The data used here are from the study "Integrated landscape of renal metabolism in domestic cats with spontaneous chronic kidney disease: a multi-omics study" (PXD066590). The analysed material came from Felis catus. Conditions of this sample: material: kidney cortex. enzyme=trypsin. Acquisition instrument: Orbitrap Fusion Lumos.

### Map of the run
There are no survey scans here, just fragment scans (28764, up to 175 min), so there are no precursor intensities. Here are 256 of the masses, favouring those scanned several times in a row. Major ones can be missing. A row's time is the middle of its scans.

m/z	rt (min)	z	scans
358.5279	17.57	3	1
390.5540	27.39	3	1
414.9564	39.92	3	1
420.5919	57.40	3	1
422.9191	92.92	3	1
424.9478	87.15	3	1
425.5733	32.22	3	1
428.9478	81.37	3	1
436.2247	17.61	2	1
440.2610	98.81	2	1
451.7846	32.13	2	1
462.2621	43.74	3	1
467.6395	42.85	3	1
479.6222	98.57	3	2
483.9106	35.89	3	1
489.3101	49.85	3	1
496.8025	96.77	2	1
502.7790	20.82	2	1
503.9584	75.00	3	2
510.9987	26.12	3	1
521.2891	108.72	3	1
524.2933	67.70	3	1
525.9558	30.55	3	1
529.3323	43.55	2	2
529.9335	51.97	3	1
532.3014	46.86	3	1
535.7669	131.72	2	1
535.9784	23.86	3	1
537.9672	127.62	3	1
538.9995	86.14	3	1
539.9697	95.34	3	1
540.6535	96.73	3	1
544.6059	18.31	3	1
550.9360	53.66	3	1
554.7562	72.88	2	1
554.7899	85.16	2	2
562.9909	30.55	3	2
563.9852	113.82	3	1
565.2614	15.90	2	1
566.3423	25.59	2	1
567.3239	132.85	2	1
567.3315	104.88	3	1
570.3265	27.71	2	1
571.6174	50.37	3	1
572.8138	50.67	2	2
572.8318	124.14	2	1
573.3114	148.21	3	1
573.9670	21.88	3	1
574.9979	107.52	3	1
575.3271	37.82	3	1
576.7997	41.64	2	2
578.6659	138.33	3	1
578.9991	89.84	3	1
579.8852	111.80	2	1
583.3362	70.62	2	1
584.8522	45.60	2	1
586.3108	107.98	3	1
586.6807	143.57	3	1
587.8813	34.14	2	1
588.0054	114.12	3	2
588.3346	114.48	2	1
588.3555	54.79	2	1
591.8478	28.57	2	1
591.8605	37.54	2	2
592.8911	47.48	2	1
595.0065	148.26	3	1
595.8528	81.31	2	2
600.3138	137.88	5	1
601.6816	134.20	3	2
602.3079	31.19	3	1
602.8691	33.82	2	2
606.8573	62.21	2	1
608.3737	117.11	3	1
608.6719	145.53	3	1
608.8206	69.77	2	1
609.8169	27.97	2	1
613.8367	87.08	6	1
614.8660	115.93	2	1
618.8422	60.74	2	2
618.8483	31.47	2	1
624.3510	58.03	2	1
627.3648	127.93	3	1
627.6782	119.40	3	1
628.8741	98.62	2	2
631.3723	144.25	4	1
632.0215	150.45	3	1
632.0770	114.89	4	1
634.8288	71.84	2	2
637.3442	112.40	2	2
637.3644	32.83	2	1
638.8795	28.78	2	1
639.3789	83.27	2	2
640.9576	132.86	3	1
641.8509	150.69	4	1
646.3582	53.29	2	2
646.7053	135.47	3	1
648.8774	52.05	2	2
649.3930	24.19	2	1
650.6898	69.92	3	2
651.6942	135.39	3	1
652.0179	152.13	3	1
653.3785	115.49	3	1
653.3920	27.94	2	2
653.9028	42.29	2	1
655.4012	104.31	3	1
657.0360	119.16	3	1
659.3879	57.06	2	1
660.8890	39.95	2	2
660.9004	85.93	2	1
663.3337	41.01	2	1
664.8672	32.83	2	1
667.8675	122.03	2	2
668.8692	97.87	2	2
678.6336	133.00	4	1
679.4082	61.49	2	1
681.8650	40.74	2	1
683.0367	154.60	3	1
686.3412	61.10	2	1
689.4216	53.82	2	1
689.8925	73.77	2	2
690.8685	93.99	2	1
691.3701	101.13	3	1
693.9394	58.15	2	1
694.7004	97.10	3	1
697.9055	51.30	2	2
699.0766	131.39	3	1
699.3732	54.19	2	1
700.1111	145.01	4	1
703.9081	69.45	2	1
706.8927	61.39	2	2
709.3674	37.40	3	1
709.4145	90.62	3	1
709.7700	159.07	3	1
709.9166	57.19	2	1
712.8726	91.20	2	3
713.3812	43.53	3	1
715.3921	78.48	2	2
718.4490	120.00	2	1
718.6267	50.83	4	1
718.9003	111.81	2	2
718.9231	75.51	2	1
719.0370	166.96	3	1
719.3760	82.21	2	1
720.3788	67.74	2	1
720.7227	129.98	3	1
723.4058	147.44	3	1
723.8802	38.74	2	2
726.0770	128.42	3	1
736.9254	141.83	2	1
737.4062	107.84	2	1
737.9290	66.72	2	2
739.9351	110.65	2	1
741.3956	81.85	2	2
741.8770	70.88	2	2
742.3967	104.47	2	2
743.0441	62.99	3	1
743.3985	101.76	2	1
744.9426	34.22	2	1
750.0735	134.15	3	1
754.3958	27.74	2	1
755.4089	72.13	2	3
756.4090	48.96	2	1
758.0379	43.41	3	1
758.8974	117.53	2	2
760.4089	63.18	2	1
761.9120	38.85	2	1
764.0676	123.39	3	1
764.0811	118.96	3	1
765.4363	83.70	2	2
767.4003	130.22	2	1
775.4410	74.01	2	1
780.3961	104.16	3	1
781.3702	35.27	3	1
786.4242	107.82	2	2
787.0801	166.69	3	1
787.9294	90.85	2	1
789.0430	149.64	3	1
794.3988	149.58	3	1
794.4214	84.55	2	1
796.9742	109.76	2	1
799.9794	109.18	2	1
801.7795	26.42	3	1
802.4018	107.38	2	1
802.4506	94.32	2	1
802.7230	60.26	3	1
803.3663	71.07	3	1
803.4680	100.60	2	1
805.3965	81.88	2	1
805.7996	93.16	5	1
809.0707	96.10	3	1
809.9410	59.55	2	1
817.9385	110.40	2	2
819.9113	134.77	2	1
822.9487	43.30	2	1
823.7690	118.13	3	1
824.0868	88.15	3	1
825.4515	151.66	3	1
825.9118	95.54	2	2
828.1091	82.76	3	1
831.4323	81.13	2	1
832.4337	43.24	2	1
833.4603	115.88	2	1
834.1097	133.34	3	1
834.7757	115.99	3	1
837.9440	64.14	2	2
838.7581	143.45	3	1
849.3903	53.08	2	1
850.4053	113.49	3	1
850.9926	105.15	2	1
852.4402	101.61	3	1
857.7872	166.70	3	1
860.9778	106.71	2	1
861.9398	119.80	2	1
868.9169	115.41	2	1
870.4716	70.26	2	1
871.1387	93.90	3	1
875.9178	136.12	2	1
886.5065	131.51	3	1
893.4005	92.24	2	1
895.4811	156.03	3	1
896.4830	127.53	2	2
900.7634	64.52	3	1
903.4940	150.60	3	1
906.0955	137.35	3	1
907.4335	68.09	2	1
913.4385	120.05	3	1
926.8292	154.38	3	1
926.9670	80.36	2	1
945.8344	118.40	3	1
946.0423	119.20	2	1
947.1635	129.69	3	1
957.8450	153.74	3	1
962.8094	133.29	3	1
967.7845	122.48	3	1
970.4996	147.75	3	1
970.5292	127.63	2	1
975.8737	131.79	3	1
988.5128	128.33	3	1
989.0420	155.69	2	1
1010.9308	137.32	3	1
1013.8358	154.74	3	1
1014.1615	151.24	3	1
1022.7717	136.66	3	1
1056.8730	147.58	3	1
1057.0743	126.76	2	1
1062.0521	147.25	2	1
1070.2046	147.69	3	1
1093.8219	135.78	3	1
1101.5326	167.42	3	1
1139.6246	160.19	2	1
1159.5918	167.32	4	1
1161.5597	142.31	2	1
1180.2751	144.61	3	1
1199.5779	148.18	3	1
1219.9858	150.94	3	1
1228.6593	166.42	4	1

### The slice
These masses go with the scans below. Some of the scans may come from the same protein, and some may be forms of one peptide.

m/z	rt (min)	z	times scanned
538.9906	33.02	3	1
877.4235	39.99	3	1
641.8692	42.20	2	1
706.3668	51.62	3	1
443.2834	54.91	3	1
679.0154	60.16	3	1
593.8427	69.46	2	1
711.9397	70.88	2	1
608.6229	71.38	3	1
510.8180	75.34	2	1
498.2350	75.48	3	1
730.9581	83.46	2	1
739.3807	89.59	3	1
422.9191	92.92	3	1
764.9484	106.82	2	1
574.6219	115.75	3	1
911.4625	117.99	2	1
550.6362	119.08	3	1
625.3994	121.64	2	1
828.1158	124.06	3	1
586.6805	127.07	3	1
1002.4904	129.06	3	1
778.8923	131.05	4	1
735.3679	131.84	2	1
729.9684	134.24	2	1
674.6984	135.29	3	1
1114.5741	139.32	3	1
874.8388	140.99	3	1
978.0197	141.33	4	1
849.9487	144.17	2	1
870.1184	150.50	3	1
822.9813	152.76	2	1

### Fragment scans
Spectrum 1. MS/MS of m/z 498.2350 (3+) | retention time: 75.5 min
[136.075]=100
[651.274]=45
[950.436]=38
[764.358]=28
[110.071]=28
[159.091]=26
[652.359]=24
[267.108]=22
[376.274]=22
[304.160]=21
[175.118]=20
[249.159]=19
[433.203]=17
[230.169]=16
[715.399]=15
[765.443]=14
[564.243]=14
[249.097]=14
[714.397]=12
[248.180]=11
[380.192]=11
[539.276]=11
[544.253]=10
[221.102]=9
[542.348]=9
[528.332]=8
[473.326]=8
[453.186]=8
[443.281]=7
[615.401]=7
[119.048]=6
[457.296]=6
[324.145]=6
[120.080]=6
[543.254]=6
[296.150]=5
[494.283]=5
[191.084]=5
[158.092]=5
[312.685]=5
Interpreted peaks:
- y1, 175.118
- y2, 304.160
- y3, 433.203
- y4, 564.243
- y5, 651.274
- y6, 764.358
- y7, 950.436
- y8++, 544.253
- b4, 543.254
- y1-NH3, 158.092
- a2, 249.159
- int(EH-H2O), 249.097
- int(EH), 267.108
- int(HW-CO), 296.150
- int(HW), 324.145
- int(LEH), 380.192
- int(EHW), 453.186
- imm H, 110.071
- imm Y, 136.075
- imm W, 159.091
Leading candidate: YLEHWLSMEER
Confidence in the match: 99%
From: phosphoenolpyruvate carboxykinase (GTP) (PCK2, A0ABI7ZXR9)

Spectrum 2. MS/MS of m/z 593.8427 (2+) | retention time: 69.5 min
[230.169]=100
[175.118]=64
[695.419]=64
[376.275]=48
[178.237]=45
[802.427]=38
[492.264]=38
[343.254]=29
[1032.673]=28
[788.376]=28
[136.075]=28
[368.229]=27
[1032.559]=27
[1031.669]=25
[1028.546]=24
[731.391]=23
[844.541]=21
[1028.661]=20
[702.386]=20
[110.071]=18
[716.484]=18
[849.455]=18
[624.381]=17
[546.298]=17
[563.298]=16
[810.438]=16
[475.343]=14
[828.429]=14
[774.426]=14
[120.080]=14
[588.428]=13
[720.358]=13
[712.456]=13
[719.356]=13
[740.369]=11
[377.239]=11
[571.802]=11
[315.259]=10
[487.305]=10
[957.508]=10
Interpreted peaks:
- y1, 175.118
- y6, 624.381
- y7, 695.419
- y8, 810.438
- b1, 377.239
- b2, 492.264
- b3, 563.298
- b5, 731.391
- b6, 802.427
- y3-NH3, 368.229
- imm F, 120.080
- cleaved tag, 230.169
Leading candidate: (tmt)-FDAPAAPLR
Confidence in the match: 99%
From: Anaphase-promoting complex subunit 2 (TMEM210, A0ABI8AL07)

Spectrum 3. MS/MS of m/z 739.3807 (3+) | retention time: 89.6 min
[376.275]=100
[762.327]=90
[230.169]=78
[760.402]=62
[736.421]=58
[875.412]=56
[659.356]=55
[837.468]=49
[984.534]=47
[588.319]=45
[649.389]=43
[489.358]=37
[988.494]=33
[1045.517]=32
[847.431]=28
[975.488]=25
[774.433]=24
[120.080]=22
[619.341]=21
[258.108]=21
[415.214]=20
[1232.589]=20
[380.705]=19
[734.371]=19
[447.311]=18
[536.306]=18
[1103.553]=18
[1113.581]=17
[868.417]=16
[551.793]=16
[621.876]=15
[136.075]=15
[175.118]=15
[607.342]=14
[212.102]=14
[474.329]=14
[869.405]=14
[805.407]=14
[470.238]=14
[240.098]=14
Interpreted peaks:
- y1, 376.275
- y2, 489.358
- y3, 649.389
- y4, 736.421
- y5, 837.468
- y6, 984.534
- y7, 1113.581
- b4, 588.319
- b5, 659.356
- b6, 760.402
- b7, 847.431
- b8, 975.488
- b9, 1103.553
- b10, 1232.589
- int(QE-H2O), 240.098
- int(QE), 258.108
- imm F, 120.080
- cleaved tag, 230.169
Leading candidate: (tmt)-VGSDATSQQEFTSC(cam)LK(tmt)
Confidence in the match: 99%
From: Peroxisomal biogenesis factor 19 (PEX19, A0ABI7WXI1)

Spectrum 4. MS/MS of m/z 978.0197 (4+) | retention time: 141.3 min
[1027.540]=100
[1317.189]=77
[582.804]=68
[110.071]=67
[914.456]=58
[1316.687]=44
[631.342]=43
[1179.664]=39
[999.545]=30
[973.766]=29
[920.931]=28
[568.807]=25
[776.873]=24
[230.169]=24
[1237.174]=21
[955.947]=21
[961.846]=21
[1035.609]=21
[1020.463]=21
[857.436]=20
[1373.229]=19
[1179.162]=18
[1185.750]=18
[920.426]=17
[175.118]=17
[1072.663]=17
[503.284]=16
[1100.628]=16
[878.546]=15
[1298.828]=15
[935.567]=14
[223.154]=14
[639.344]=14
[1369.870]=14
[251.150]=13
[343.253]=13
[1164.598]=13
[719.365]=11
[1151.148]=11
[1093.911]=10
Interpreted peaks:
- y1, 175.118
- y7, 1072.663
- y8, 1185.750
- y9, 1298.828
- y10, 1369.870
- y14++, 878.546
- y15++, 935.567
- y17++, 1035.609
- y20++, 1179.162
- y22++, 1316.687
- y23++, 1373.229
- b1, 343.253
- b2, 503.284
- b3, 631.342
- b5, 857.436
- b6, 914.456
- b7, 1027.540
- b8, 1164.598
- b8++, 582.804
- b9++, 639.344
- b10++, 719.365
- b11++, 776.873
- b14++, 920.426
- b15++, 955.947
- b16++, 1020.463
- a7, 999.545
- precursor-NH3++++, 973.766
- int(IH-CO), 223.154
- int(IH), 251.150
- imm H, 110.071
- cleaved tag, 230.169
- b14++ 13C, 920.931
- y20++ 13C, 1179.664
- y22++ 13C, 1317.189
Leading candidate: (tmt)-LC(cam)QPEGIHIC(cam)DGTEAENTATLALLEK(tmt)QGLIR
Confidence in the match: 99%
From: phosphoenolpyruvate carboxykinase (GTP) (PCK2, A0ABI7ZXR9)

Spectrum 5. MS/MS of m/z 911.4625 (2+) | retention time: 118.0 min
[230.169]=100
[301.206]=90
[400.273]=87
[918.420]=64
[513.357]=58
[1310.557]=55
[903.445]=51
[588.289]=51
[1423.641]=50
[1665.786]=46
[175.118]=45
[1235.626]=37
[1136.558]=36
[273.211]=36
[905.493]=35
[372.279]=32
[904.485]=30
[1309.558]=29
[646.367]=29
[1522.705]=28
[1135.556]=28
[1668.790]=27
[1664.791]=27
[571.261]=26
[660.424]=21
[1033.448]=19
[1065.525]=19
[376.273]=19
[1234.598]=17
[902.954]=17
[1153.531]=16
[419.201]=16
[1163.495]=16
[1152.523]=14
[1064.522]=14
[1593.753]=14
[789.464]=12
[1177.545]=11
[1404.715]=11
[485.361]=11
Interpreted peaks:
- y1, 175.118
- y5, 588.289
- y8, 918.420
- y9, 1033.448
- y11, 1309.558
- b1, 301.206
- b2, 400.273
- b3, 513.357
- b4, 660.424
- b5, 789.464
- b6, 904.485
- b7, 1064.522
- b8, 1135.556
- y5-NH3, 571.261
- a1, 273.211
- a2, 372.279
- a3, 485.361
- cleaved tag, 230.169
- b8 13C, 1136.558
Leading candidate: (tmt)-AVIFEDC(cam)AVPMANR
Confidence in the match: 99%
From: Acyl-CoA dehydrogenase family member 8 (ACAD8, A0ABI7XAX1)

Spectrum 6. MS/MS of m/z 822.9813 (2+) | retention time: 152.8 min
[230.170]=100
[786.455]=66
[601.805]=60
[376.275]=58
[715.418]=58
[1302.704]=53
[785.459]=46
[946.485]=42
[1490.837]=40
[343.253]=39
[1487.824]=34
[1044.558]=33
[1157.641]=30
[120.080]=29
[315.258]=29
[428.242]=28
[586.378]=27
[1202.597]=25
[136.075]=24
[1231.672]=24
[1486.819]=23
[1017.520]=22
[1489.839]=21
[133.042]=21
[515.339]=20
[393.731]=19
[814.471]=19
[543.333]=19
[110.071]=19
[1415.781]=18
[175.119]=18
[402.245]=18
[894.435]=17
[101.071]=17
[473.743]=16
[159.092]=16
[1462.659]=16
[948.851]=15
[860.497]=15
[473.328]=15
Interpreted peaks:
- y1, 175.119
- y7, 860.497
- y10, 1231.672
- y11, 1302.704
- b1, 343.253
- b3, 543.333
- b5, 785.459
- b7, 1044.558
- b8, 1157.641
- a1, 315.258
- a3, 515.339
- precursor-NH3++, 814.471
- imm Q, 101.071
- cleaved tag, 230.170
Leading candidate: (tmt)-IAELEMQLLLSR
Confidence in the match: 99%
From: Cytochrome P450 family 27 subfamily A member 1 (CYP27A1, A0ABI7YXW6)

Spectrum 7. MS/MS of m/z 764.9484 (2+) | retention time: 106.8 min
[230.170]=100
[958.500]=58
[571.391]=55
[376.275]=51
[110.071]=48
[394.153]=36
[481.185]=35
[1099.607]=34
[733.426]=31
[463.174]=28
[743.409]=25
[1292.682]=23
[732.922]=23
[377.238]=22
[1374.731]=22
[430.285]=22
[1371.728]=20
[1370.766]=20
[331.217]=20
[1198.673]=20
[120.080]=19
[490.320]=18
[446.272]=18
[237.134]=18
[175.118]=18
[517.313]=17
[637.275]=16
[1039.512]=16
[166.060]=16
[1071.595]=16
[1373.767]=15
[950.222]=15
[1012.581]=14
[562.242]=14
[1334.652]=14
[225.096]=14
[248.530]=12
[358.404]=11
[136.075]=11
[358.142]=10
Interpreted peaks:
- y1, 175.118
- y5, 571.391
- y10, 1012.581
- y11, 1099.607
- y12, 1198.673
- b1, 331.217
- b2, 430.285
- b3, 517.313
- b8, 958.500
- b9, 1071.595
- cleaved tag, 230.170
Leading candidate: (tmt)-TVSPSAADLLVAR
Confidence in the match: 99%
From: UBX domain-containing protein (ASPSCR1, A0ABI7Y2P0)

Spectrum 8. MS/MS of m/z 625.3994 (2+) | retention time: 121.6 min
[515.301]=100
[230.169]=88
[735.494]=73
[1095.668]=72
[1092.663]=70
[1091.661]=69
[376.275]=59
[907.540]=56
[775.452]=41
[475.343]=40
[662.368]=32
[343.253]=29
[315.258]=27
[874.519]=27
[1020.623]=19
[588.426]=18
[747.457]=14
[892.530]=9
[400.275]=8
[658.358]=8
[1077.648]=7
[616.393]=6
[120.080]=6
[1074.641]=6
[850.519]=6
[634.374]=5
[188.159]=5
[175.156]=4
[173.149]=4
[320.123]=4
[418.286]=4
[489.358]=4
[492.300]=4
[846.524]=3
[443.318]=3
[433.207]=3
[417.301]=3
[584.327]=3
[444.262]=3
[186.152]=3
Interpreted peaks:
- y1, 376.275
- y2, 475.343
- y3, 588.426
- y4, 735.494
- y5, 850.519
- y6, 907.540
- b1, 343.253
- b2, 400.275
- b3, 515.301
- b4, 662.368
- b5, 775.452
- b6, 874.519
- a1, 315.258
- a4, 634.374
- a5, 747.457
- a6, 846.524
- precursor-H2O++, 616.393
- int(GDF), 320.123
- int(GDFI), 433.207
- imm F, 120.080
- cleaved tag, 230.169
Leading candidate: (tmt)-IGDFIVK(tmt)
Confidence in the match: 70%
Runners-up: (tmt)-IGDFLVK(tmt), 30%
I/L variants: identical fragment masses.
From: Sorbitol dehydrogenase (SORD, A0ABI8A7R5)

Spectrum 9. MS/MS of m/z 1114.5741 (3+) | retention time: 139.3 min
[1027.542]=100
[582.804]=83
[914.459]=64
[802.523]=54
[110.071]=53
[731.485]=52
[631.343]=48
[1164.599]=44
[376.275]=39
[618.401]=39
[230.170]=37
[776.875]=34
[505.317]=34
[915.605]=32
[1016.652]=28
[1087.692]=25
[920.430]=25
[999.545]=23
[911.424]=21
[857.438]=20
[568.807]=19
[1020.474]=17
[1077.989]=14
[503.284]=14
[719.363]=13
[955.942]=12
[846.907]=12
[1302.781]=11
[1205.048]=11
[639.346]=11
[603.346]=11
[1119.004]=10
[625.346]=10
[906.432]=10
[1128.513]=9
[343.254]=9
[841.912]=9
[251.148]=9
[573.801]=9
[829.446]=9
Compared with scan 4, this peptide measures about 567.35 Da lighter. The peaks in common include scan 4's b8, b8++, b9++, b10++, b11++, b14++, b15++ and b16++. Moved by the same mass: scan 4's y7 to 505.317 (y2 here), y8 to 618.401 (y3 here), y9 to 731.485 (y4 here), y10 to 802.523 (y5 here).
Interpreted peaks:
- y1, 376.275
- y2, 505.317
- y3, 618.401
- y4, 731.485
- y5, 802.523
- y6, 915.605
- y7, 1016.652
- y8, 1087.692
- y10, 1302.781
- b1, 343.254
- b2, 503.284
- b3, 631.343
- b5, 857.438
- b6, 914.459
- b7, 1027.542
- b8, 1164.599
- b8++, 582.804
- b9++, 639.346
- b10++, 719.363
- b11++, 776.875
- b14++, 920.430
- b15++, 955.942
- b16++, 1020.474
- b8-H2O++, 573.801
- b13-H2O++, 846.907
- b14-H2O++, 911.424
- b18-H2O++, 1119.004
- b20-H2O++, 1205.048
- a3, 603.346
- a5, 829.446
- a7, 999.545
- int(IH), 251.148
- imm H, 110.071
- cleaved tag, 230.170
Leading candidate: (tmt)-LC(cam)QPEGIHIC(cam)DGTEAENTATLALLEK(tmt)
Confidence in the match: 99%
From: phosphoenolpyruvate carboxykinase (GTP) (PCK2, A0ABI7ZXR9)

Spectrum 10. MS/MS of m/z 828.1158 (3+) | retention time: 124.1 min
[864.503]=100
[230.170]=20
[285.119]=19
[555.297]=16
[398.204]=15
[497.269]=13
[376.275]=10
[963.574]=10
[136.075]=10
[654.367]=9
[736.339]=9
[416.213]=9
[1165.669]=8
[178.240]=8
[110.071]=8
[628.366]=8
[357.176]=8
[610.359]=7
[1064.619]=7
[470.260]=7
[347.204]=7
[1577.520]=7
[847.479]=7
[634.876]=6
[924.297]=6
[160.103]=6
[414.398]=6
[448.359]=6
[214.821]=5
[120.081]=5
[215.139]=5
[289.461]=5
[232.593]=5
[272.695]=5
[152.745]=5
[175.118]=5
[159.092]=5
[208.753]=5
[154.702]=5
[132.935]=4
Interpreted peaks:
- y1, 175.118
- y3, 347.204
- y5, 555.297
- y6, 654.367
- y8, 864.503
- y9, 963.574
- y10, 1064.619
- y11, 1165.669
- b5, 416.213
- b7, 628.366
- y8-NH3, 847.479
- b4-H2O, 285.119
- b5-H2O, 398.204
- b6-H2O, 497.269
- b7-H2O, 610.359
- int(TL), 215.139
- imm H, 110.071
Leading candidate: SGGTLVLVGLGSEM(ox)TTVPLVHAATR
Confidence in the match: 90%
From: Sorbitol dehydrogenase (SORD, A0ABI8A7R5)

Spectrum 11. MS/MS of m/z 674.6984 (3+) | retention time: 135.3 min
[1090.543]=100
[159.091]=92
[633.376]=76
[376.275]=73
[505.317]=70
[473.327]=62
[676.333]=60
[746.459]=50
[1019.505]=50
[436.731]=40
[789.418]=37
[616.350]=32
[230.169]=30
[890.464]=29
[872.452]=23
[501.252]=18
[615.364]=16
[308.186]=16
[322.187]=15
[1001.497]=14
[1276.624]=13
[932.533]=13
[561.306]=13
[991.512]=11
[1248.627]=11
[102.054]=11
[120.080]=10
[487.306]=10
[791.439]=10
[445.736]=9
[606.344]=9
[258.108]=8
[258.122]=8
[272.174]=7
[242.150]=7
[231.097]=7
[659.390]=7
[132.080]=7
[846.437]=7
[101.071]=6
Interpreted peaks:
- y1, 376.275
- y2, 505.317
- y3, 633.376
- y4, 746.459
- y5, 932.533
- y12++, 846.437
- b3, 561.306
- b4, 676.333
- b5, 789.418
- b6, 890.464
- b7, 1019.505
- b8, 1090.543
- b9, 1276.624
- y2-H2O, 487.306
- y3-H2O, 615.364
- y3-NH3, 616.350
- y3-H2O++, 308.186
- b6-H2O, 872.452
- b7-H2O, 1001.497
- a7, 991.512
- a9, 1248.627
- int(TE), 231.097
- int(LQ), 242.150
- int(QE), 258.108
- int(AW), 258.122
- imm Q, 101.071
- imm E, 102.054
- imm W, 159.091
- cleaved tag, 230.169
Leading candidate: (tmt)-TTEDLTEAWLQEK(tmt)
Confidence in the match: 99%
From: a variant or close relative of Glia maturation factor (GMFB, A0ABI7WLN9)

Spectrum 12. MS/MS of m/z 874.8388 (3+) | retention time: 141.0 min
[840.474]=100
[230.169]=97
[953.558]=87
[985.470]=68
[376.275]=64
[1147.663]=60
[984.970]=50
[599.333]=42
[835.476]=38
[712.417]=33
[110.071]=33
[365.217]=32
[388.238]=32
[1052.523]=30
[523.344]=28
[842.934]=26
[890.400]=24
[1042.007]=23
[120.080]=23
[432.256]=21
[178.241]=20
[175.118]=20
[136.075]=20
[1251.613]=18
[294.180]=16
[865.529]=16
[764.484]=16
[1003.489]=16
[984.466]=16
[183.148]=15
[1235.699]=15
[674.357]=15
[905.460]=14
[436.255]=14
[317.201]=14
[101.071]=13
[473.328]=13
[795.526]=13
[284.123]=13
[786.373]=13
Interpreted peaks:
- y1, 376.275
- y2, 523.344
- y4, 764.484
- y5, 865.529
- y14++, 835.476
- b1, 317.201
- b2, 388.238
- b4, 599.333
- b5, 712.417
- b6, 840.474
- b7, 953.558
- b9, 1147.663
- int(PPV), 294.180
- int(PPVA), 365.217
- int(QLPP), 436.255
- imm Q, 101.071
- imm F, 120.080
- cleaved tag, 230.169
Leading candidate: (tmt)-SAPNIQLPPVAASPGQTLQFK(tmt)
Confidence in the match: 99%
From: Thioredoxin domain-containing protein (NHLRC2, A0ABI7W2P1)

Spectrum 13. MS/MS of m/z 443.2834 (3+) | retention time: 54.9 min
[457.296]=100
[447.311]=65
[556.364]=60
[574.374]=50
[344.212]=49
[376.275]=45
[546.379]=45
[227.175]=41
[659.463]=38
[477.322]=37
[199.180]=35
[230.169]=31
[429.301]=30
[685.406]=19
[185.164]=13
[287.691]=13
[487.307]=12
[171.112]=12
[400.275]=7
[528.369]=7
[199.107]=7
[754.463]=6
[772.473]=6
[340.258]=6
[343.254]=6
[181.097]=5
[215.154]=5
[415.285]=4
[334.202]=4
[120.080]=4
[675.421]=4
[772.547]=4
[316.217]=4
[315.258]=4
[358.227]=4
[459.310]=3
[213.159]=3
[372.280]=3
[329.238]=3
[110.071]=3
Interpreted peaks:
- y1, 376.275
- y5, 772.473
- b1, 343.254
- b2, 400.275
- b4, 556.364
- b5, 685.406
- y5-H2O, 754.463
- a1, 315.258
- a2, 372.280
- a4, 528.369
- cleaved tag, 230.169
Leading candidate: (tmt)-LGVGEGLPK(tmt)
Confidence in the match: 55%
Runners-up: (tmt)-LGGVEGLPK(tmt), 10%; none of these, 35%
Two adjacent residues could be the other way round.
From: PR/SET domain 16 (PRDM16, A0ABI7YZL6), if the peptide is right

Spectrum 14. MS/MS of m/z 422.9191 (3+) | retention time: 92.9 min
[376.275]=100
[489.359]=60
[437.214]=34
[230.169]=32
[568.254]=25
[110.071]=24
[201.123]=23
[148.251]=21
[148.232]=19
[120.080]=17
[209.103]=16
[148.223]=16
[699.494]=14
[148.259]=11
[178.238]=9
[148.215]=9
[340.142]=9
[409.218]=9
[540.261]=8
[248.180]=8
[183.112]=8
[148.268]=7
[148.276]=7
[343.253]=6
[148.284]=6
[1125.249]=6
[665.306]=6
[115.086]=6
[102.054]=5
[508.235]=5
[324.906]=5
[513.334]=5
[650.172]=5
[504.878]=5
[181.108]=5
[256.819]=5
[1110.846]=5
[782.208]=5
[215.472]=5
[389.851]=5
Interpreted peaks:
- y1, 376.275
- y2, 489.359
- y4, 699.494
- b4, 437.214
- b5, 568.254
- b6, 665.306
- a2, 201.123
- a4, 409.218
- a5, 540.261
- int(AH-CO), 181.108
- int(AH), 209.103
- int(AHM), 340.142
- imm H, 110.071
- cleaved tag, 230.169
Leading candidate: DLAHMPLLK(tmt)
Confidence in the match: 99%
From: Cytochrome P450 family 27 subfamily A member 1 (CYP27A1, A0ABI7YXW6)

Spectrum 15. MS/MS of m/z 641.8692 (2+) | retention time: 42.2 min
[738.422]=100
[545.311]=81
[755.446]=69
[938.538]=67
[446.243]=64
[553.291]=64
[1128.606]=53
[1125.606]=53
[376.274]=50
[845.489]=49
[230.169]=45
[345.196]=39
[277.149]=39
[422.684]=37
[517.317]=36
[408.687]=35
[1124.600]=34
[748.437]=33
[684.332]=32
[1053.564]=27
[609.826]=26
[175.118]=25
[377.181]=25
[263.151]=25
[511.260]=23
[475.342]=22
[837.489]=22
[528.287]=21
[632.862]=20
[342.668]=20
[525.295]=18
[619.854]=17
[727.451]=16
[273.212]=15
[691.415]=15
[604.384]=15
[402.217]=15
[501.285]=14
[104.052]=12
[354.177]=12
Interpreted peaks:
- y1, 175.118
- y6, 528.287
- y8, 738.422
- y9, 837.489
- y10, 938.538
- b1, 345.196
- b2, 446.243
- b3, 545.311
- b5, 755.446
- y6-NH3, 511.260
- a3, 517.317
- a5, 727.451
- precursor-H2O++, 632.862
- int(PAGGA), 354.177
- cleaved tag, 230.169
Leading candidate: (tmt)-DTVPLPAGGAR
Confidence in the match: 99%
From: phosphoenolpyruvate carboxykinase (GTP) (PCK2, A0ABI7ZXR9)
Further peaks fit a co-eluting peptide: (tmt)-EGHMC(cam)FSPGSEVK(tmt)/3 at m/z 641.66, with y1 376.274, y2 475.342, b3 553.291, y3 604.384, b4 684.332, y4 691.415, y5 748.437, y6 845.489

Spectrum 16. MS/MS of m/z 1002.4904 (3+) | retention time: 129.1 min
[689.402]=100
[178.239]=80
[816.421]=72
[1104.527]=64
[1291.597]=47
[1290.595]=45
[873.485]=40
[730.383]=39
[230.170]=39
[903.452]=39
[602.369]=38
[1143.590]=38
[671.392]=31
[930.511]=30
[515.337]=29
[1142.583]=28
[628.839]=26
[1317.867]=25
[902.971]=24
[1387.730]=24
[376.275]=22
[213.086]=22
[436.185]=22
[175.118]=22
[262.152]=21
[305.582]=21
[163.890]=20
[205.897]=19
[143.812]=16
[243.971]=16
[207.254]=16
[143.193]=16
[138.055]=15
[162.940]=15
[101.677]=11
Interpreted peaks:
- y1, 175.118
- y2, 262.152
- y7, 816.421
- y8, 903.452
- y11, 1104.527
- y13, 1290.595
- b3, 515.337
- b4, 602.369
- b5, 689.402
- b7, 873.485
- b8, 930.511
- b10, 1142.583
- b5-H2O, 671.392
- int(PD), 213.086
- cleaved tag, 230.170
- b10 13C, 1143.590
- y13 13C, 1291.597
Leading candidate: (tmt)-ATLSSPSGPDLMSELGEGGSSPQTEVSR
Confidence in the match: 90%
From: LIM domain 7 (LMO7, A0ABI7W017)

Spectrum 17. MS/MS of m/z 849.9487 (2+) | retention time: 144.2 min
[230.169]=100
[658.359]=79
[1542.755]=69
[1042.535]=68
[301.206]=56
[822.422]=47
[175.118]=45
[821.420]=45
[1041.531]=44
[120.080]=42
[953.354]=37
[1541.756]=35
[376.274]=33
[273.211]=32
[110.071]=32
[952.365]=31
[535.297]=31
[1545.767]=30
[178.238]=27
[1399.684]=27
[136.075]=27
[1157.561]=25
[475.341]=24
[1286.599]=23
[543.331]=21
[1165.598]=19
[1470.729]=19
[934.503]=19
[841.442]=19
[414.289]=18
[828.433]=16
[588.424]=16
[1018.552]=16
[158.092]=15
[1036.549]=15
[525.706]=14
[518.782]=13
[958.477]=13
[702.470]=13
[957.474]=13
Interpreted peaks:
- y1, 175.118
- y4, 535.297
- y8, 1041.531
- b1, 301.206
- b2, 414.289
- b3, 543.331
- b4, 658.359
- b5, 821.420
- b6, 934.503
- y1-NH3, 158.092
- a1, 273.211
- imm F, 120.080
- imm Y, 136.075
- cleaved tag, 230.169
Leading candidate: (tmt)-ALEDYITEFNVR
Confidence in the match: 99%
From: Complement component C9 (C9, A0ABI8A5A3)

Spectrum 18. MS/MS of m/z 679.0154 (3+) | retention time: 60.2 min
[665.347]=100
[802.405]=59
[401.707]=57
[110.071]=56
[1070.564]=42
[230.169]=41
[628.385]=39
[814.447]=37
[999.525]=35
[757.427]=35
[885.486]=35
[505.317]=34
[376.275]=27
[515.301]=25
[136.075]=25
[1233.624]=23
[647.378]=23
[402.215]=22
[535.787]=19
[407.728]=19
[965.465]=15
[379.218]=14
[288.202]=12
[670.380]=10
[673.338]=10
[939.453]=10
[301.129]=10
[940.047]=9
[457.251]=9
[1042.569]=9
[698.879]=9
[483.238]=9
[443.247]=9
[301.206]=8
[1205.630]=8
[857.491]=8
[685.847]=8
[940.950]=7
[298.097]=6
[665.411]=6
Interpreted peaks:
- y1, 376.275
- y2, 505.317
- y3, 665.347
- y4, 802.405
- y4++, 401.707
- y5, 965.465
- y5++, 483.238
- b2, 402.215
- b3, 515.301
- b4, 628.385
- b5, 757.427
- b6, 814.447
- b7, 885.486
- b8, 999.525
- b9, 1070.564
- b10, 1233.624
- b11++, 685.847
- a7, 857.491
- a9, 1042.569
- a10, 1205.630
- precursor-NH3+++, 673.338
- int(HC(cam)), 298.097
- int(YH), 301.129
- imm H, 110.071
- imm Y, 136.075
- cleaved tag, 230.169
Leading candidate: (tmt)-GDLLEGANAYHC(cam)EK(tmt)
Confidence in the match: 99%
From: ubiquitinyl hydrolase 1 (USP9X, A0ABI7VT63)

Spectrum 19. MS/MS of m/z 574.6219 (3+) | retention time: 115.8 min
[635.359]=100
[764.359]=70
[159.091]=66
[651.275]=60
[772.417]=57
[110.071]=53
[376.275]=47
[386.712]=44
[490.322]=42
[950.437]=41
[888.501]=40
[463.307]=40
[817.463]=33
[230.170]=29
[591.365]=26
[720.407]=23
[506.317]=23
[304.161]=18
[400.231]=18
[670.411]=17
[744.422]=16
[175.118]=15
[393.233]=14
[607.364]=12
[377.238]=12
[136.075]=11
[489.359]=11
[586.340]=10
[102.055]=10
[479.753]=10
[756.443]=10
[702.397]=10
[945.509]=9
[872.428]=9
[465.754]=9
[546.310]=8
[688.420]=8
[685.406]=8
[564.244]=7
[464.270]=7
Relative to scan 1, this peptide measures about 229.16 Da heavier. Shared peaks include scan 1's y1, y2, y4, y5, y6 and y7. Moved by the same mass: that scan's b4 to 772.417.
Interpreted peaks:
- y1, 175.118
- y2, 304.161
- y4, 564.244
- y5, 651.275
- y6, 764.359
- y7, 950.437
- b1, 393.233
- b2, 506.317
- b3, 635.359
- b4, 772.417
- b4++, 386.712
- b5++, 479.753
- a3, 607.364
- a4, 744.422
- imm E, 102.055
- imm H, 110.071
- imm Y, 136.075
- imm W, 159.091
- cleaved tag, 230.170
Leading candidate: (tmt)-YLEHWLSMEER
Confidence in the match: 99%
From: phosphoenolpyruvate carboxykinase (GTP) (PCK2, A0ABI7ZXR9)

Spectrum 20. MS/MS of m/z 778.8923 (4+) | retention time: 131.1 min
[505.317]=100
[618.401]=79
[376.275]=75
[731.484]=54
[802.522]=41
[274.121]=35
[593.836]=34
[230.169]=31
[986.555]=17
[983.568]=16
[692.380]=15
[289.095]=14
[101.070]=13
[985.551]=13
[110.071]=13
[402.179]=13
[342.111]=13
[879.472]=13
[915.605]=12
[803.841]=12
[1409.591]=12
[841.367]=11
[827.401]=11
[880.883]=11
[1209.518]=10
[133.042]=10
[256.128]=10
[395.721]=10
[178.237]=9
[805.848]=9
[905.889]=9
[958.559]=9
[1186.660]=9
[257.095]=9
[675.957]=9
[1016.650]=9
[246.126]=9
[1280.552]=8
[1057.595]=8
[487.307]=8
Compared with scan 9, the neutral mass is about 229.16 Da lighter. The peaks in common include scan 9's y1, y2, y3, y4, y5, y6 and y7. Moved by the same mass, divided by the ion's charge: scan 9's b2 to 274.121, b3 to 402.179, b14++ to 805.848, b15++ to 841.367, b16++ to 905.889.
Interpreted peaks:
- y1, 376.275
- y2, 505.317
- y3, 618.401
- y4, 731.484
- y5, 802.522
- y6, 915.605
- y7, 1016.650
- b2, 274.121
- b3, 402.179
- b14++, 805.848
- b15++, 841.367
- b16++, 905.889
- y2-H2O, 487.307
- a2, 246.126
- int(C(cam)Q), 289.095
- imm Q, 101.070
- imm H, 110.071
- imm C(cam), 133.042
- cleaved tag, 230.169
Leading candidate: LC(cam)QPEGIHIC(cam)DGTEAENTATLALLEK(tmt)
Confidence in the match: 90%
From: phosphoenolpyruvate carboxykinase (GTP) (PCK2, A0ABI7ZXR9)

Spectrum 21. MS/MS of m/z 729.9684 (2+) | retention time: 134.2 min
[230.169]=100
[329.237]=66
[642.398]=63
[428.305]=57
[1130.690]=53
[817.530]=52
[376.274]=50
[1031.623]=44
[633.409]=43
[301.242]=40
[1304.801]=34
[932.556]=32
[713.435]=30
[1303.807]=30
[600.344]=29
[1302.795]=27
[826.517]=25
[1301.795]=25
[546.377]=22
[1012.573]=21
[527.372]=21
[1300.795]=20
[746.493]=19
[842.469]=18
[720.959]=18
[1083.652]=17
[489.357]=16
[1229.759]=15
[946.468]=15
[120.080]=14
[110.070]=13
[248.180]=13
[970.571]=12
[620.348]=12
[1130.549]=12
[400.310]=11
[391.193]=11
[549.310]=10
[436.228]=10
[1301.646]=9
Interpreted peaks:
- y1, 376.274
- y2, 489.357
- y3, 546.377
- y4, 633.409
- y5, 746.493
- y6, 817.530
- y7, 932.556
- y8, 1031.623
- y9, 1130.690
- b1, 329.237
- b2, 428.305
- b3, 527.372
- b4, 642.398
- b5, 713.435
- b6, 826.517
- b8, 970.571
- b9, 1083.652
- a1, 301.242
- a2, 400.310
- precursor-H2O++, 720.959
- cleaved tag, 230.169
Leading candidate: (tmt)-VVVDALSGLK(tmt)
Confidence in the match: 99%
From: Creatine kinase U-type, mitochondrial (CKMT1B, A0ABI8ACP1)

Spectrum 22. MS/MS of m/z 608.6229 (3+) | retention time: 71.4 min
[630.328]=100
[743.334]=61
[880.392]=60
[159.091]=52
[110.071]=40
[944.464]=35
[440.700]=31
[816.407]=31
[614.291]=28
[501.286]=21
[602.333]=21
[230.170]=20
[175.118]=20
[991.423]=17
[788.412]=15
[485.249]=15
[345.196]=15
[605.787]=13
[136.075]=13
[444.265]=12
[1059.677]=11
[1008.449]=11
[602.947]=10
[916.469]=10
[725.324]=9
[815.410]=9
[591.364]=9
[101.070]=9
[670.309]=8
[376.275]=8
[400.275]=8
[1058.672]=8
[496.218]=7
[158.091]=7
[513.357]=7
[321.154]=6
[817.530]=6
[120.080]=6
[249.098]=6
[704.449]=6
Interpreted peaks:
- y1, 175.118
- y3, 485.249
- y4, 614.291
- y5, 743.334
- y6, 880.392
- y6++, 440.700
- y7, 1008.449
- b1, 345.196
- b2, 444.265
- b3, 501.286
- b4, 630.328
- b5, 816.407
- b6, 944.464
- b8++, 605.787
- b9++, 670.309
- y1-NH3, 158.091
- y2-NH3, 321.154
- y5-H2O, 725.324
- y7-NH3, 991.423
- y7-NH3++, 496.218
- a4, 602.333
- a5, 788.412
- a6, 916.469
- precursor-NH3+++, 602.947
- imm Q, 101.070
- imm H, 110.071
- imm F, 120.080
- imm Y, 136.075
- imm W, 159.091
- cleaved tag, 230.170
Leading candidate: (tmt)-DVGEWQHEEFYR
Confidence in the match: 99%
From: Histidine kinase/HSP90-like ATPase domain-containing protein (TRAP1, A0ABI7WSF0)

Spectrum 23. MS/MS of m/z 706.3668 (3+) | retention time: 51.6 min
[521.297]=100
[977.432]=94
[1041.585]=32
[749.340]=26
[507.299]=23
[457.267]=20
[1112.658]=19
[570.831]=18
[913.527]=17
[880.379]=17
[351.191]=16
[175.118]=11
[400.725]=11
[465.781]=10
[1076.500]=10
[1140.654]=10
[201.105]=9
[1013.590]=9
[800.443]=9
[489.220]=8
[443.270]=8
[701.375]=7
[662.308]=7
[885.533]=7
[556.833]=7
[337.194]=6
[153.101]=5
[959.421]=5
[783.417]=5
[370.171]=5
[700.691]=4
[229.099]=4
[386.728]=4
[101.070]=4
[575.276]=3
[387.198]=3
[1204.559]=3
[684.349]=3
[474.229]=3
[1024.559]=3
Interpreted peaks:
- y1, 175.118
- y3, 387.198
- y4, 474.229
- y5, 575.276
- y6, 662.308
- y7, 749.340
- y8, 880.379
- y9, 977.432
- y9++, 489.220
- y10, 1076.500
- y11, 1204.559
- b4, 701.375
- b4++, 351.191
- b5, 800.443
- b5++, 400.725
- b6, 913.527
- b6++, 457.267
- b7, 1041.585
- b7++, 521.297
- b8, 1140.654
- b8++, 570.831
- y3-NH3, 370.171
- y9-H2O, 959.421
- b4-NH3, 684.349
- b5-NH3, 783.417
- b7-NH3, 1024.559
- a6, 885.533
- a7, 1013.590
- a8, 1112.658
- precursor-NH3+++, 700.691
- int(PM-CO), 201.105
- int(PM), 229.099
- imm Q, 101.070
Leading candidate: (tmt)-RGEEVLQVPMSSTSPDR
Confidence in the match: 99%
From: Ig-like domain-containing protein (A1BG, A0ABI8APP3)

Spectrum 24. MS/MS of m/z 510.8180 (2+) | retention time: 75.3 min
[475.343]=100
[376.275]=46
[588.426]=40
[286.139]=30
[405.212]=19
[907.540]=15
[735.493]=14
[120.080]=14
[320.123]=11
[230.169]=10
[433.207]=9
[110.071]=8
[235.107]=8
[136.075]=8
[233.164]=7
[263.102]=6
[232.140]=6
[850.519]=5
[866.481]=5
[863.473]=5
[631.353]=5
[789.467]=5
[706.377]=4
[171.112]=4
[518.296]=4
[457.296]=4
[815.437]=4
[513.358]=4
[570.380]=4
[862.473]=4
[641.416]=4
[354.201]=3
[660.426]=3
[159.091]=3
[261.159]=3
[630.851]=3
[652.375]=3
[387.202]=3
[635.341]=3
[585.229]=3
Interpreted peaks:
- y1, 376.275
- y2, 475.343
- y3, 588.426
- y4, 735.493
- y5, 850.519
- y6, 907.540
- b2, 171.112
- b3, 286.139
- b4, 433.207
- a4, 405.212
- int(FI-CO), 233.164
- int(DF-CO), 235.107
- int(FI), 261.159
- int(DF), 263.102
- int(GDF), 320.123
- imm F, 120.080
- cleaved tag, 230.169
Leading candidate: IGDFIVK(tmt)
Confidence in the match: 65%
Runners-up: IGDFLVK(tmt), 35%
I/L variants: identical fragment masses.
From: Sorbitol dehydrogenase (SORD, A0ABI8A7R5)

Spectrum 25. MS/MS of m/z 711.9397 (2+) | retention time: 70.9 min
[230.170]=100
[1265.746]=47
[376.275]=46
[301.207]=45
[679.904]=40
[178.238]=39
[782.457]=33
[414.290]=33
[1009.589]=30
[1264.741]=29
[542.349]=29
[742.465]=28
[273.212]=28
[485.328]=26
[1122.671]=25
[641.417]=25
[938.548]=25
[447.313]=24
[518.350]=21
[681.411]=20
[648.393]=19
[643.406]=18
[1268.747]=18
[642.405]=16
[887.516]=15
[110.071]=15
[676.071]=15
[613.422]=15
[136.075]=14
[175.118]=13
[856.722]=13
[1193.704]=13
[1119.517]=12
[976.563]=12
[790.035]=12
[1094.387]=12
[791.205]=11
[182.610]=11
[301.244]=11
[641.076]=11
Interpreted peaks:
- y1, 376.275
- y2, 447.313
- y3, 518.350
- y4, 681.411
- y5, 782.457
- y7, 938.548
- y8, 1009.589
- y9, 1122.671
- b1, 301.207
- b2, 414.290
- b3, 485.328
- b4, 542.349
- b5, 641.417
- b6, 742.465
- b8, 976.563
- b7-H2O, 887.516
- a1, 273.212
- a5, 613.422
- imm Y, 136.075
- cleaved tag, 230.170
Leading candidate: (tmt)-ALAGVTYAAK(tmt)
Confidence in the match: 99%
From: BAR/IMD domain-containing adapter protein 2 (BAIAP2, A0ABI7ZSN9)

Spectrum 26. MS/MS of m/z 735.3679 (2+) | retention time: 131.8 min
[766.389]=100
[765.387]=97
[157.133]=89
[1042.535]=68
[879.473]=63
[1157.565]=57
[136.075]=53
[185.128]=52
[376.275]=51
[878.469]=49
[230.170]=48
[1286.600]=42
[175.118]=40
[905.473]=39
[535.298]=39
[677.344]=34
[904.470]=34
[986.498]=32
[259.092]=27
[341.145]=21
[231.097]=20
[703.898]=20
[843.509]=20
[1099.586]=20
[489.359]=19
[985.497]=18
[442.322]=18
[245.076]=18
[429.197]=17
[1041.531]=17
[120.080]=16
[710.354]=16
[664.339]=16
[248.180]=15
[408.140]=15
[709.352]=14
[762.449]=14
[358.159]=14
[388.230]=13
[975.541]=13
Against scan 17, the neutral mass is about 229.16 Da lighter. Recurring here: that scan's y1, y4 and y8. Shifted by that mass: that scan's b2 to 185.128, b4 to 429.197.
Interpreted peaks:
- y1, 175.118
- y3, 388.230
- y4, 535.298
- y5, 664.339
- y6, 765.387
- y7, 878.469
- y8, 1041.531
- b2, 185.128
- b4, 429.197
- a2, 157.133
- int(LED), 358.159
- int(EDY), 408.140
- imm F, 120.080
- imm Y, 136.075
Leading candidate: ALEDYITEFNVR
Confidence in the match: 99%
From: Complement component C9 (C9, A0ABI8A5A3)

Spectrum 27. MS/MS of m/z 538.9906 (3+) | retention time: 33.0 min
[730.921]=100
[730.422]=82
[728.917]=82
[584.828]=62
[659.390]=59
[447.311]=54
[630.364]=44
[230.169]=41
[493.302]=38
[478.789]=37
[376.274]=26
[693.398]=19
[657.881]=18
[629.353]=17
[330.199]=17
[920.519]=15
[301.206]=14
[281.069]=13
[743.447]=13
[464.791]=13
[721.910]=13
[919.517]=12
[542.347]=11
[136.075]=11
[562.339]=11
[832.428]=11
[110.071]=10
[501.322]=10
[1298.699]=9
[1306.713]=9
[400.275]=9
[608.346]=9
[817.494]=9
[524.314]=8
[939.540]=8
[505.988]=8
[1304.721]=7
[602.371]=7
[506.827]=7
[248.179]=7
Interpreted peaks:
- y1, 376.274
- y2, 447.311
- y3, 562.339
- y4, 659.390
- y4++, 330.199
- y7++, 493.302
- y9++, 608.346
- y10++, 657.881
- b1, 301.206
- b2, 400.275
- b3, 501.322
- b4, 630.364
- b5, 743.447
- b7++, 478.789
- b9++, 584.828
- b7-NH3, 939.540
- a4, 602.371
- cleaved tag, 230.169
Leading candidate: (tmt)-AVTELGRPDAK(tmt)
Confidence in the match: 99%
From: MHC class II antigen beta chain (Feca-DRB, C6ZK80)

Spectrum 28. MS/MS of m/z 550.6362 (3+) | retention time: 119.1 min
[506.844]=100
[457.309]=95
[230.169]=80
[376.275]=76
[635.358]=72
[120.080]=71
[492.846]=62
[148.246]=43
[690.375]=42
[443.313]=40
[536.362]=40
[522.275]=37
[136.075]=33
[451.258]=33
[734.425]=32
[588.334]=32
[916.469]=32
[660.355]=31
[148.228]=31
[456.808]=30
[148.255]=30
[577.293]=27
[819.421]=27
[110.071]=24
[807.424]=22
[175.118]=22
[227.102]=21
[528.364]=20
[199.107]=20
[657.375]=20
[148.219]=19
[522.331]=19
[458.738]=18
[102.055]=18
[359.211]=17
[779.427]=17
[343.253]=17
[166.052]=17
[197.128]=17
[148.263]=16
Interpreted peaks:
- y1, 175.118
- y5, 577.293
- y6, 690.375
- y7, 819.421
- y8, 916.469
- y8++, 458.738
- b1, 359.211
- b2, 522.275
- b3, 635.358
- b4, 734.425
- imm E, 102.055
- imm Y, 136.075
- cleaved tag, 230.169
Leading candidate: (tmt)-EYLVPELSSEVR
Confidence in the match: 99%
From: Glutamyl-tRNA(Gln) amidotransferase subunit A, mitochondrial (QRSL1, A0ABI7VV37)

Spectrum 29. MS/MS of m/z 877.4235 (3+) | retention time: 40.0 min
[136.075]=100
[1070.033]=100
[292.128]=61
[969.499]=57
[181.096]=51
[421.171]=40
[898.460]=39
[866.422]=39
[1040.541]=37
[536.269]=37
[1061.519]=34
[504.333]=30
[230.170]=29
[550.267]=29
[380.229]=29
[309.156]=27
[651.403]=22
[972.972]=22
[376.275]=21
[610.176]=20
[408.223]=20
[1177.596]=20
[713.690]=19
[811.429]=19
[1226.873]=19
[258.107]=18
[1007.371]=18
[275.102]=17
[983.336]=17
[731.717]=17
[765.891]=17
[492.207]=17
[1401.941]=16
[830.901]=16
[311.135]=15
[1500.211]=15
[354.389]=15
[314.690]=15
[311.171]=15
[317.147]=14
Interpreted peaks: none
Leading candidate: no peptide assigned

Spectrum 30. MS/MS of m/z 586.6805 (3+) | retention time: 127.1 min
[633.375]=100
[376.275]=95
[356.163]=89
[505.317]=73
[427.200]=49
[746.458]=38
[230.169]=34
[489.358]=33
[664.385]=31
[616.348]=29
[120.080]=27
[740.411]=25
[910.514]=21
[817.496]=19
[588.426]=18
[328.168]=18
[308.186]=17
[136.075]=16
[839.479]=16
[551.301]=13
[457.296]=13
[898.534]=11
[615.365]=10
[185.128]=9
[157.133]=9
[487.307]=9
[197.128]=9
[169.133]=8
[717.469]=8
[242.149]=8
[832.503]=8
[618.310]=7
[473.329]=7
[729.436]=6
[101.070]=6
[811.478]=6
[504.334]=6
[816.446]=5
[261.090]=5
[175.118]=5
Interpreted peaks:
- y1, 376.275
- y2, 489.358
- y3, 588.426
- y4, 717.469
- b2, 457.296
- b5, 740.411
- b6, 839.479
- b7, 910.514
- cleaved tag, 230.169
Leading candidate: (tmt)-NLPEGVAMEVIK(tmt)
Confidence in the match: 99%
From: Small ribosomal subunit protein uS10m (MRPS10, A0ABI7Z000)

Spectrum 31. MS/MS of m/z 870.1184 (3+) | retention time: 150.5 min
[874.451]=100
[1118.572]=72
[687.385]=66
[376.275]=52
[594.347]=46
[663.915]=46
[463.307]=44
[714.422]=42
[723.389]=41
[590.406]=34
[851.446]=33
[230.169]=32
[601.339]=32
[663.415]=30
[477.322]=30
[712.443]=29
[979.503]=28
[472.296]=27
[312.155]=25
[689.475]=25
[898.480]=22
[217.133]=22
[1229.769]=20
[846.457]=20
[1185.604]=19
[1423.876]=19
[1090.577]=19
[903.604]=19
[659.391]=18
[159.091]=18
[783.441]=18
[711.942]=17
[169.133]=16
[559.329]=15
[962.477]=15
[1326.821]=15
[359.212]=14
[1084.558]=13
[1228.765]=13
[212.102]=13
Interpreted peaks:
- y1, 376.275
- y2, 463.307
- y3, 594.347
- y4, 723.389
- y5, 851.446
- y6, 979.503
- b2, 472.296
- b3, 601.339
- b4, 714.422
- b5, 874.451
- b7, 1118.572
- y6-NH3, 962.477
- a5, 846.457
- a7, 1090.577
- int(PVD), 312.155
- cleaved tag, 230.169
Leading candidate: (tmt)-LEELC(cam)PFPVDSLQQEMSK(tmt)
Confidence in the match: 98%
From: 2-oxoadipate dehydrogenase complex component E1 (DHTKD1, A0ABI7Y358)
Further peaks fit a co-eluting peptide: (tmt)-EISQPNWTPPPEVTLVLTK(tmt)/3 at m/z 869.83, with y2 477.322, b3 559.329, y3 590.406, b4 687.385, y4 689.475, b6 898.480, y6 903.604, b7 1084.558, b8 1185.604, y9 1228.765

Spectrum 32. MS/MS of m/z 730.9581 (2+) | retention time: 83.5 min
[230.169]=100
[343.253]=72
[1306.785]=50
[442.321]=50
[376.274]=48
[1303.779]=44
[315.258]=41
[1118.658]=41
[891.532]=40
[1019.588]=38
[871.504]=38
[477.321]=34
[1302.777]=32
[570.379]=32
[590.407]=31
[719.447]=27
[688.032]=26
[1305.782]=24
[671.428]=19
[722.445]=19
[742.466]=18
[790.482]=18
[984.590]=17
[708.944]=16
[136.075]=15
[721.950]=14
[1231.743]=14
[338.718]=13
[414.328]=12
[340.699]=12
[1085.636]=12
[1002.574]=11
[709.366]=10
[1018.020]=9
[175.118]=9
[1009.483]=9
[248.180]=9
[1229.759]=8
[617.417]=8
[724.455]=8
Interpreted peaks:
- y1, 376.274
- y2, 477.321
- y3, 590.407
- y4, 719.447
- y5, 790.482
- y6, 891.532
- y7, 1019.588
- y8, 1118.658
- b1, 343.253
- b2, 442.321
- b3, 570.379
- b4, 671.428
- b5, 742.466
- b6, 871.504
- b7, 984.590
- b8, 1085.636
- b5-H2O, 724.455
- a1, 315.258
- a2, 414.328
- precursor-H2O++, 721.950
- precursor-NH3++, 722.445
- cleaved tag, 230.169
Leading candidate: (tmt)-LVQTAELTK(tmt)
Confidence in the match: 99%
From: Glia maturation factor (GMFB, A0ABI7WLN9)

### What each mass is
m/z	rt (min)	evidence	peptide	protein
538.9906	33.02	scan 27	(tmt)-AVTELGRPDAK(tmt)	Feca-DRB
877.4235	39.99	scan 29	unknown	-
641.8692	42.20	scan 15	(tmt)-DTVPLPAGGAR	PCK2
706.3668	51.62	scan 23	(tmt)-RGEEVLQVPMSSTSPDR	A1BG
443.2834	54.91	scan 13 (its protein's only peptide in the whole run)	(tmt)-LGVGEGLPK(tmt) (uncertain)	PRDM16, if the peptide is right (rests on one peptide)
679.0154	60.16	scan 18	(tmt)-GDLLEGANAYHC(cam)EK(tmt)	USP9X
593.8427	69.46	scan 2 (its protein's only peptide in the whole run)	(tmt)-FDAPAAPLR	TMEM210 (rests on one peptide)
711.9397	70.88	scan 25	(tmt)-ALAGVTYAAK(tmt)	BAIAP2
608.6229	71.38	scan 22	(tmt)-DVGEWQHEEFYR	TRAP1
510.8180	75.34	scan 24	IGDFIVK(tmt) (I or L uncertain)	SORD
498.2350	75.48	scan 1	YLEHWLSMEER	PCK2
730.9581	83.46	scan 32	(tmt)-LVQTAELTK(tmt)	GMFB
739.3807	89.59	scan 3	(tmt)-VGSDATSQQEFTSC(cam)LK(tmt)	PEX19
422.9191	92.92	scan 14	DLAHMPLLK(tmt)	CYP27A1
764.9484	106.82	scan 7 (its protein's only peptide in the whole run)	(tmt)-TVSPSAADLLVAR	ASPSCR1 (rests on one peptide)
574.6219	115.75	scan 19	(tmt)-YLEHWLSMEER	PCK2
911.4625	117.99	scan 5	(tmt)-AVIFEDC(cam)AVPMANR	ACAD8
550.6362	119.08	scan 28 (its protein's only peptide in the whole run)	(tmt)-EYLVPELSSEVR	QRSL1 (rests on one peptide)
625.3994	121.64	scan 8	(tmt)-IGDFIVK(tmt) (I or L uncertain)	SORD
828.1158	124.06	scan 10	SGGTLVLVGLGSEM(ox)TTVPLVHAATR	SORD
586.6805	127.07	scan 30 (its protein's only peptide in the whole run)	(tmt)-NLPEGVAMEVIK(tmt)	MRPS10 (rests on one peptide)
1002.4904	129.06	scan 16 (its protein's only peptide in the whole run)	(tmt)-ATLSSPSGPDLMSELGEGGSSPQTEVSR	LMO7 (rests on one peptide)
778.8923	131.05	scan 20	LC(cam)QPEGIHIC(cam)DGTEAENTATLALLEK(tmt)	PCK2
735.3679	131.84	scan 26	ALEDYITEFNVR	Complement component C9 (A0ABI8A5A3)
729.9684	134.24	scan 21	(tmt)-VVVDALSGLK(tmt)	CKMT1B
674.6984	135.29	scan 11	(tmt)-TTEDLTEAWLQEK(tmt)	a variant or close relative of GMFB
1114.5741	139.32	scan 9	(tmt)-LC(cam)QPEGIHIC(cam)DGTEAENTATLALLEK(tmt)	PCK2
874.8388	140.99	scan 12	(tmt)-SAPNIQLPPVAASPGQTLQFK(tmt)	NHLRC2
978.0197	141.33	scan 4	(tmt)-LC(cam)QPEGIHIC(cam)DGTEAENTATLALLEK(tmt)QGLIR	PCK2
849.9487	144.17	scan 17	(tmt)-ALEDYITEFNVR	Complement component C9 (A0ABI8A5A3)
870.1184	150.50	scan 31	(tmt)-LEELC(cam)PFPVDSLQQEMSK(tmt)	DHTKD1
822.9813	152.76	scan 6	(tmt)-IAELEMQLLLSR	CYP27A1

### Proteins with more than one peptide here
- Scans 1, 4, 9, 15, 19 and 20: 4 peptides of phosphoenolpyruvate carboxykinase (GTP) (PCK2, A0ABI7ZXR9). These scans cover residues 54-84, 118-128 and 511-521 of its 640 residues.
- Scans 6 and 14: 2 peptides of Cytochrome P450 family 27 subfamily A member 1 (CYP27A1, A0ABI7YXW6). These scans cover residues 382-390 and 485-496 of its 535 residues.
- Scans 8, 10 and 24: 2 peptides of Sorbitol dehydrogenase (SORD, A0ABI8A7R5). These scans cover residues 56-62 and 265-289 of its 356 residues.
- Scans 11 and 32: 2 peptides of Glia maturation factor (GMFB, A0ABI7WLN9) or of its close relatives.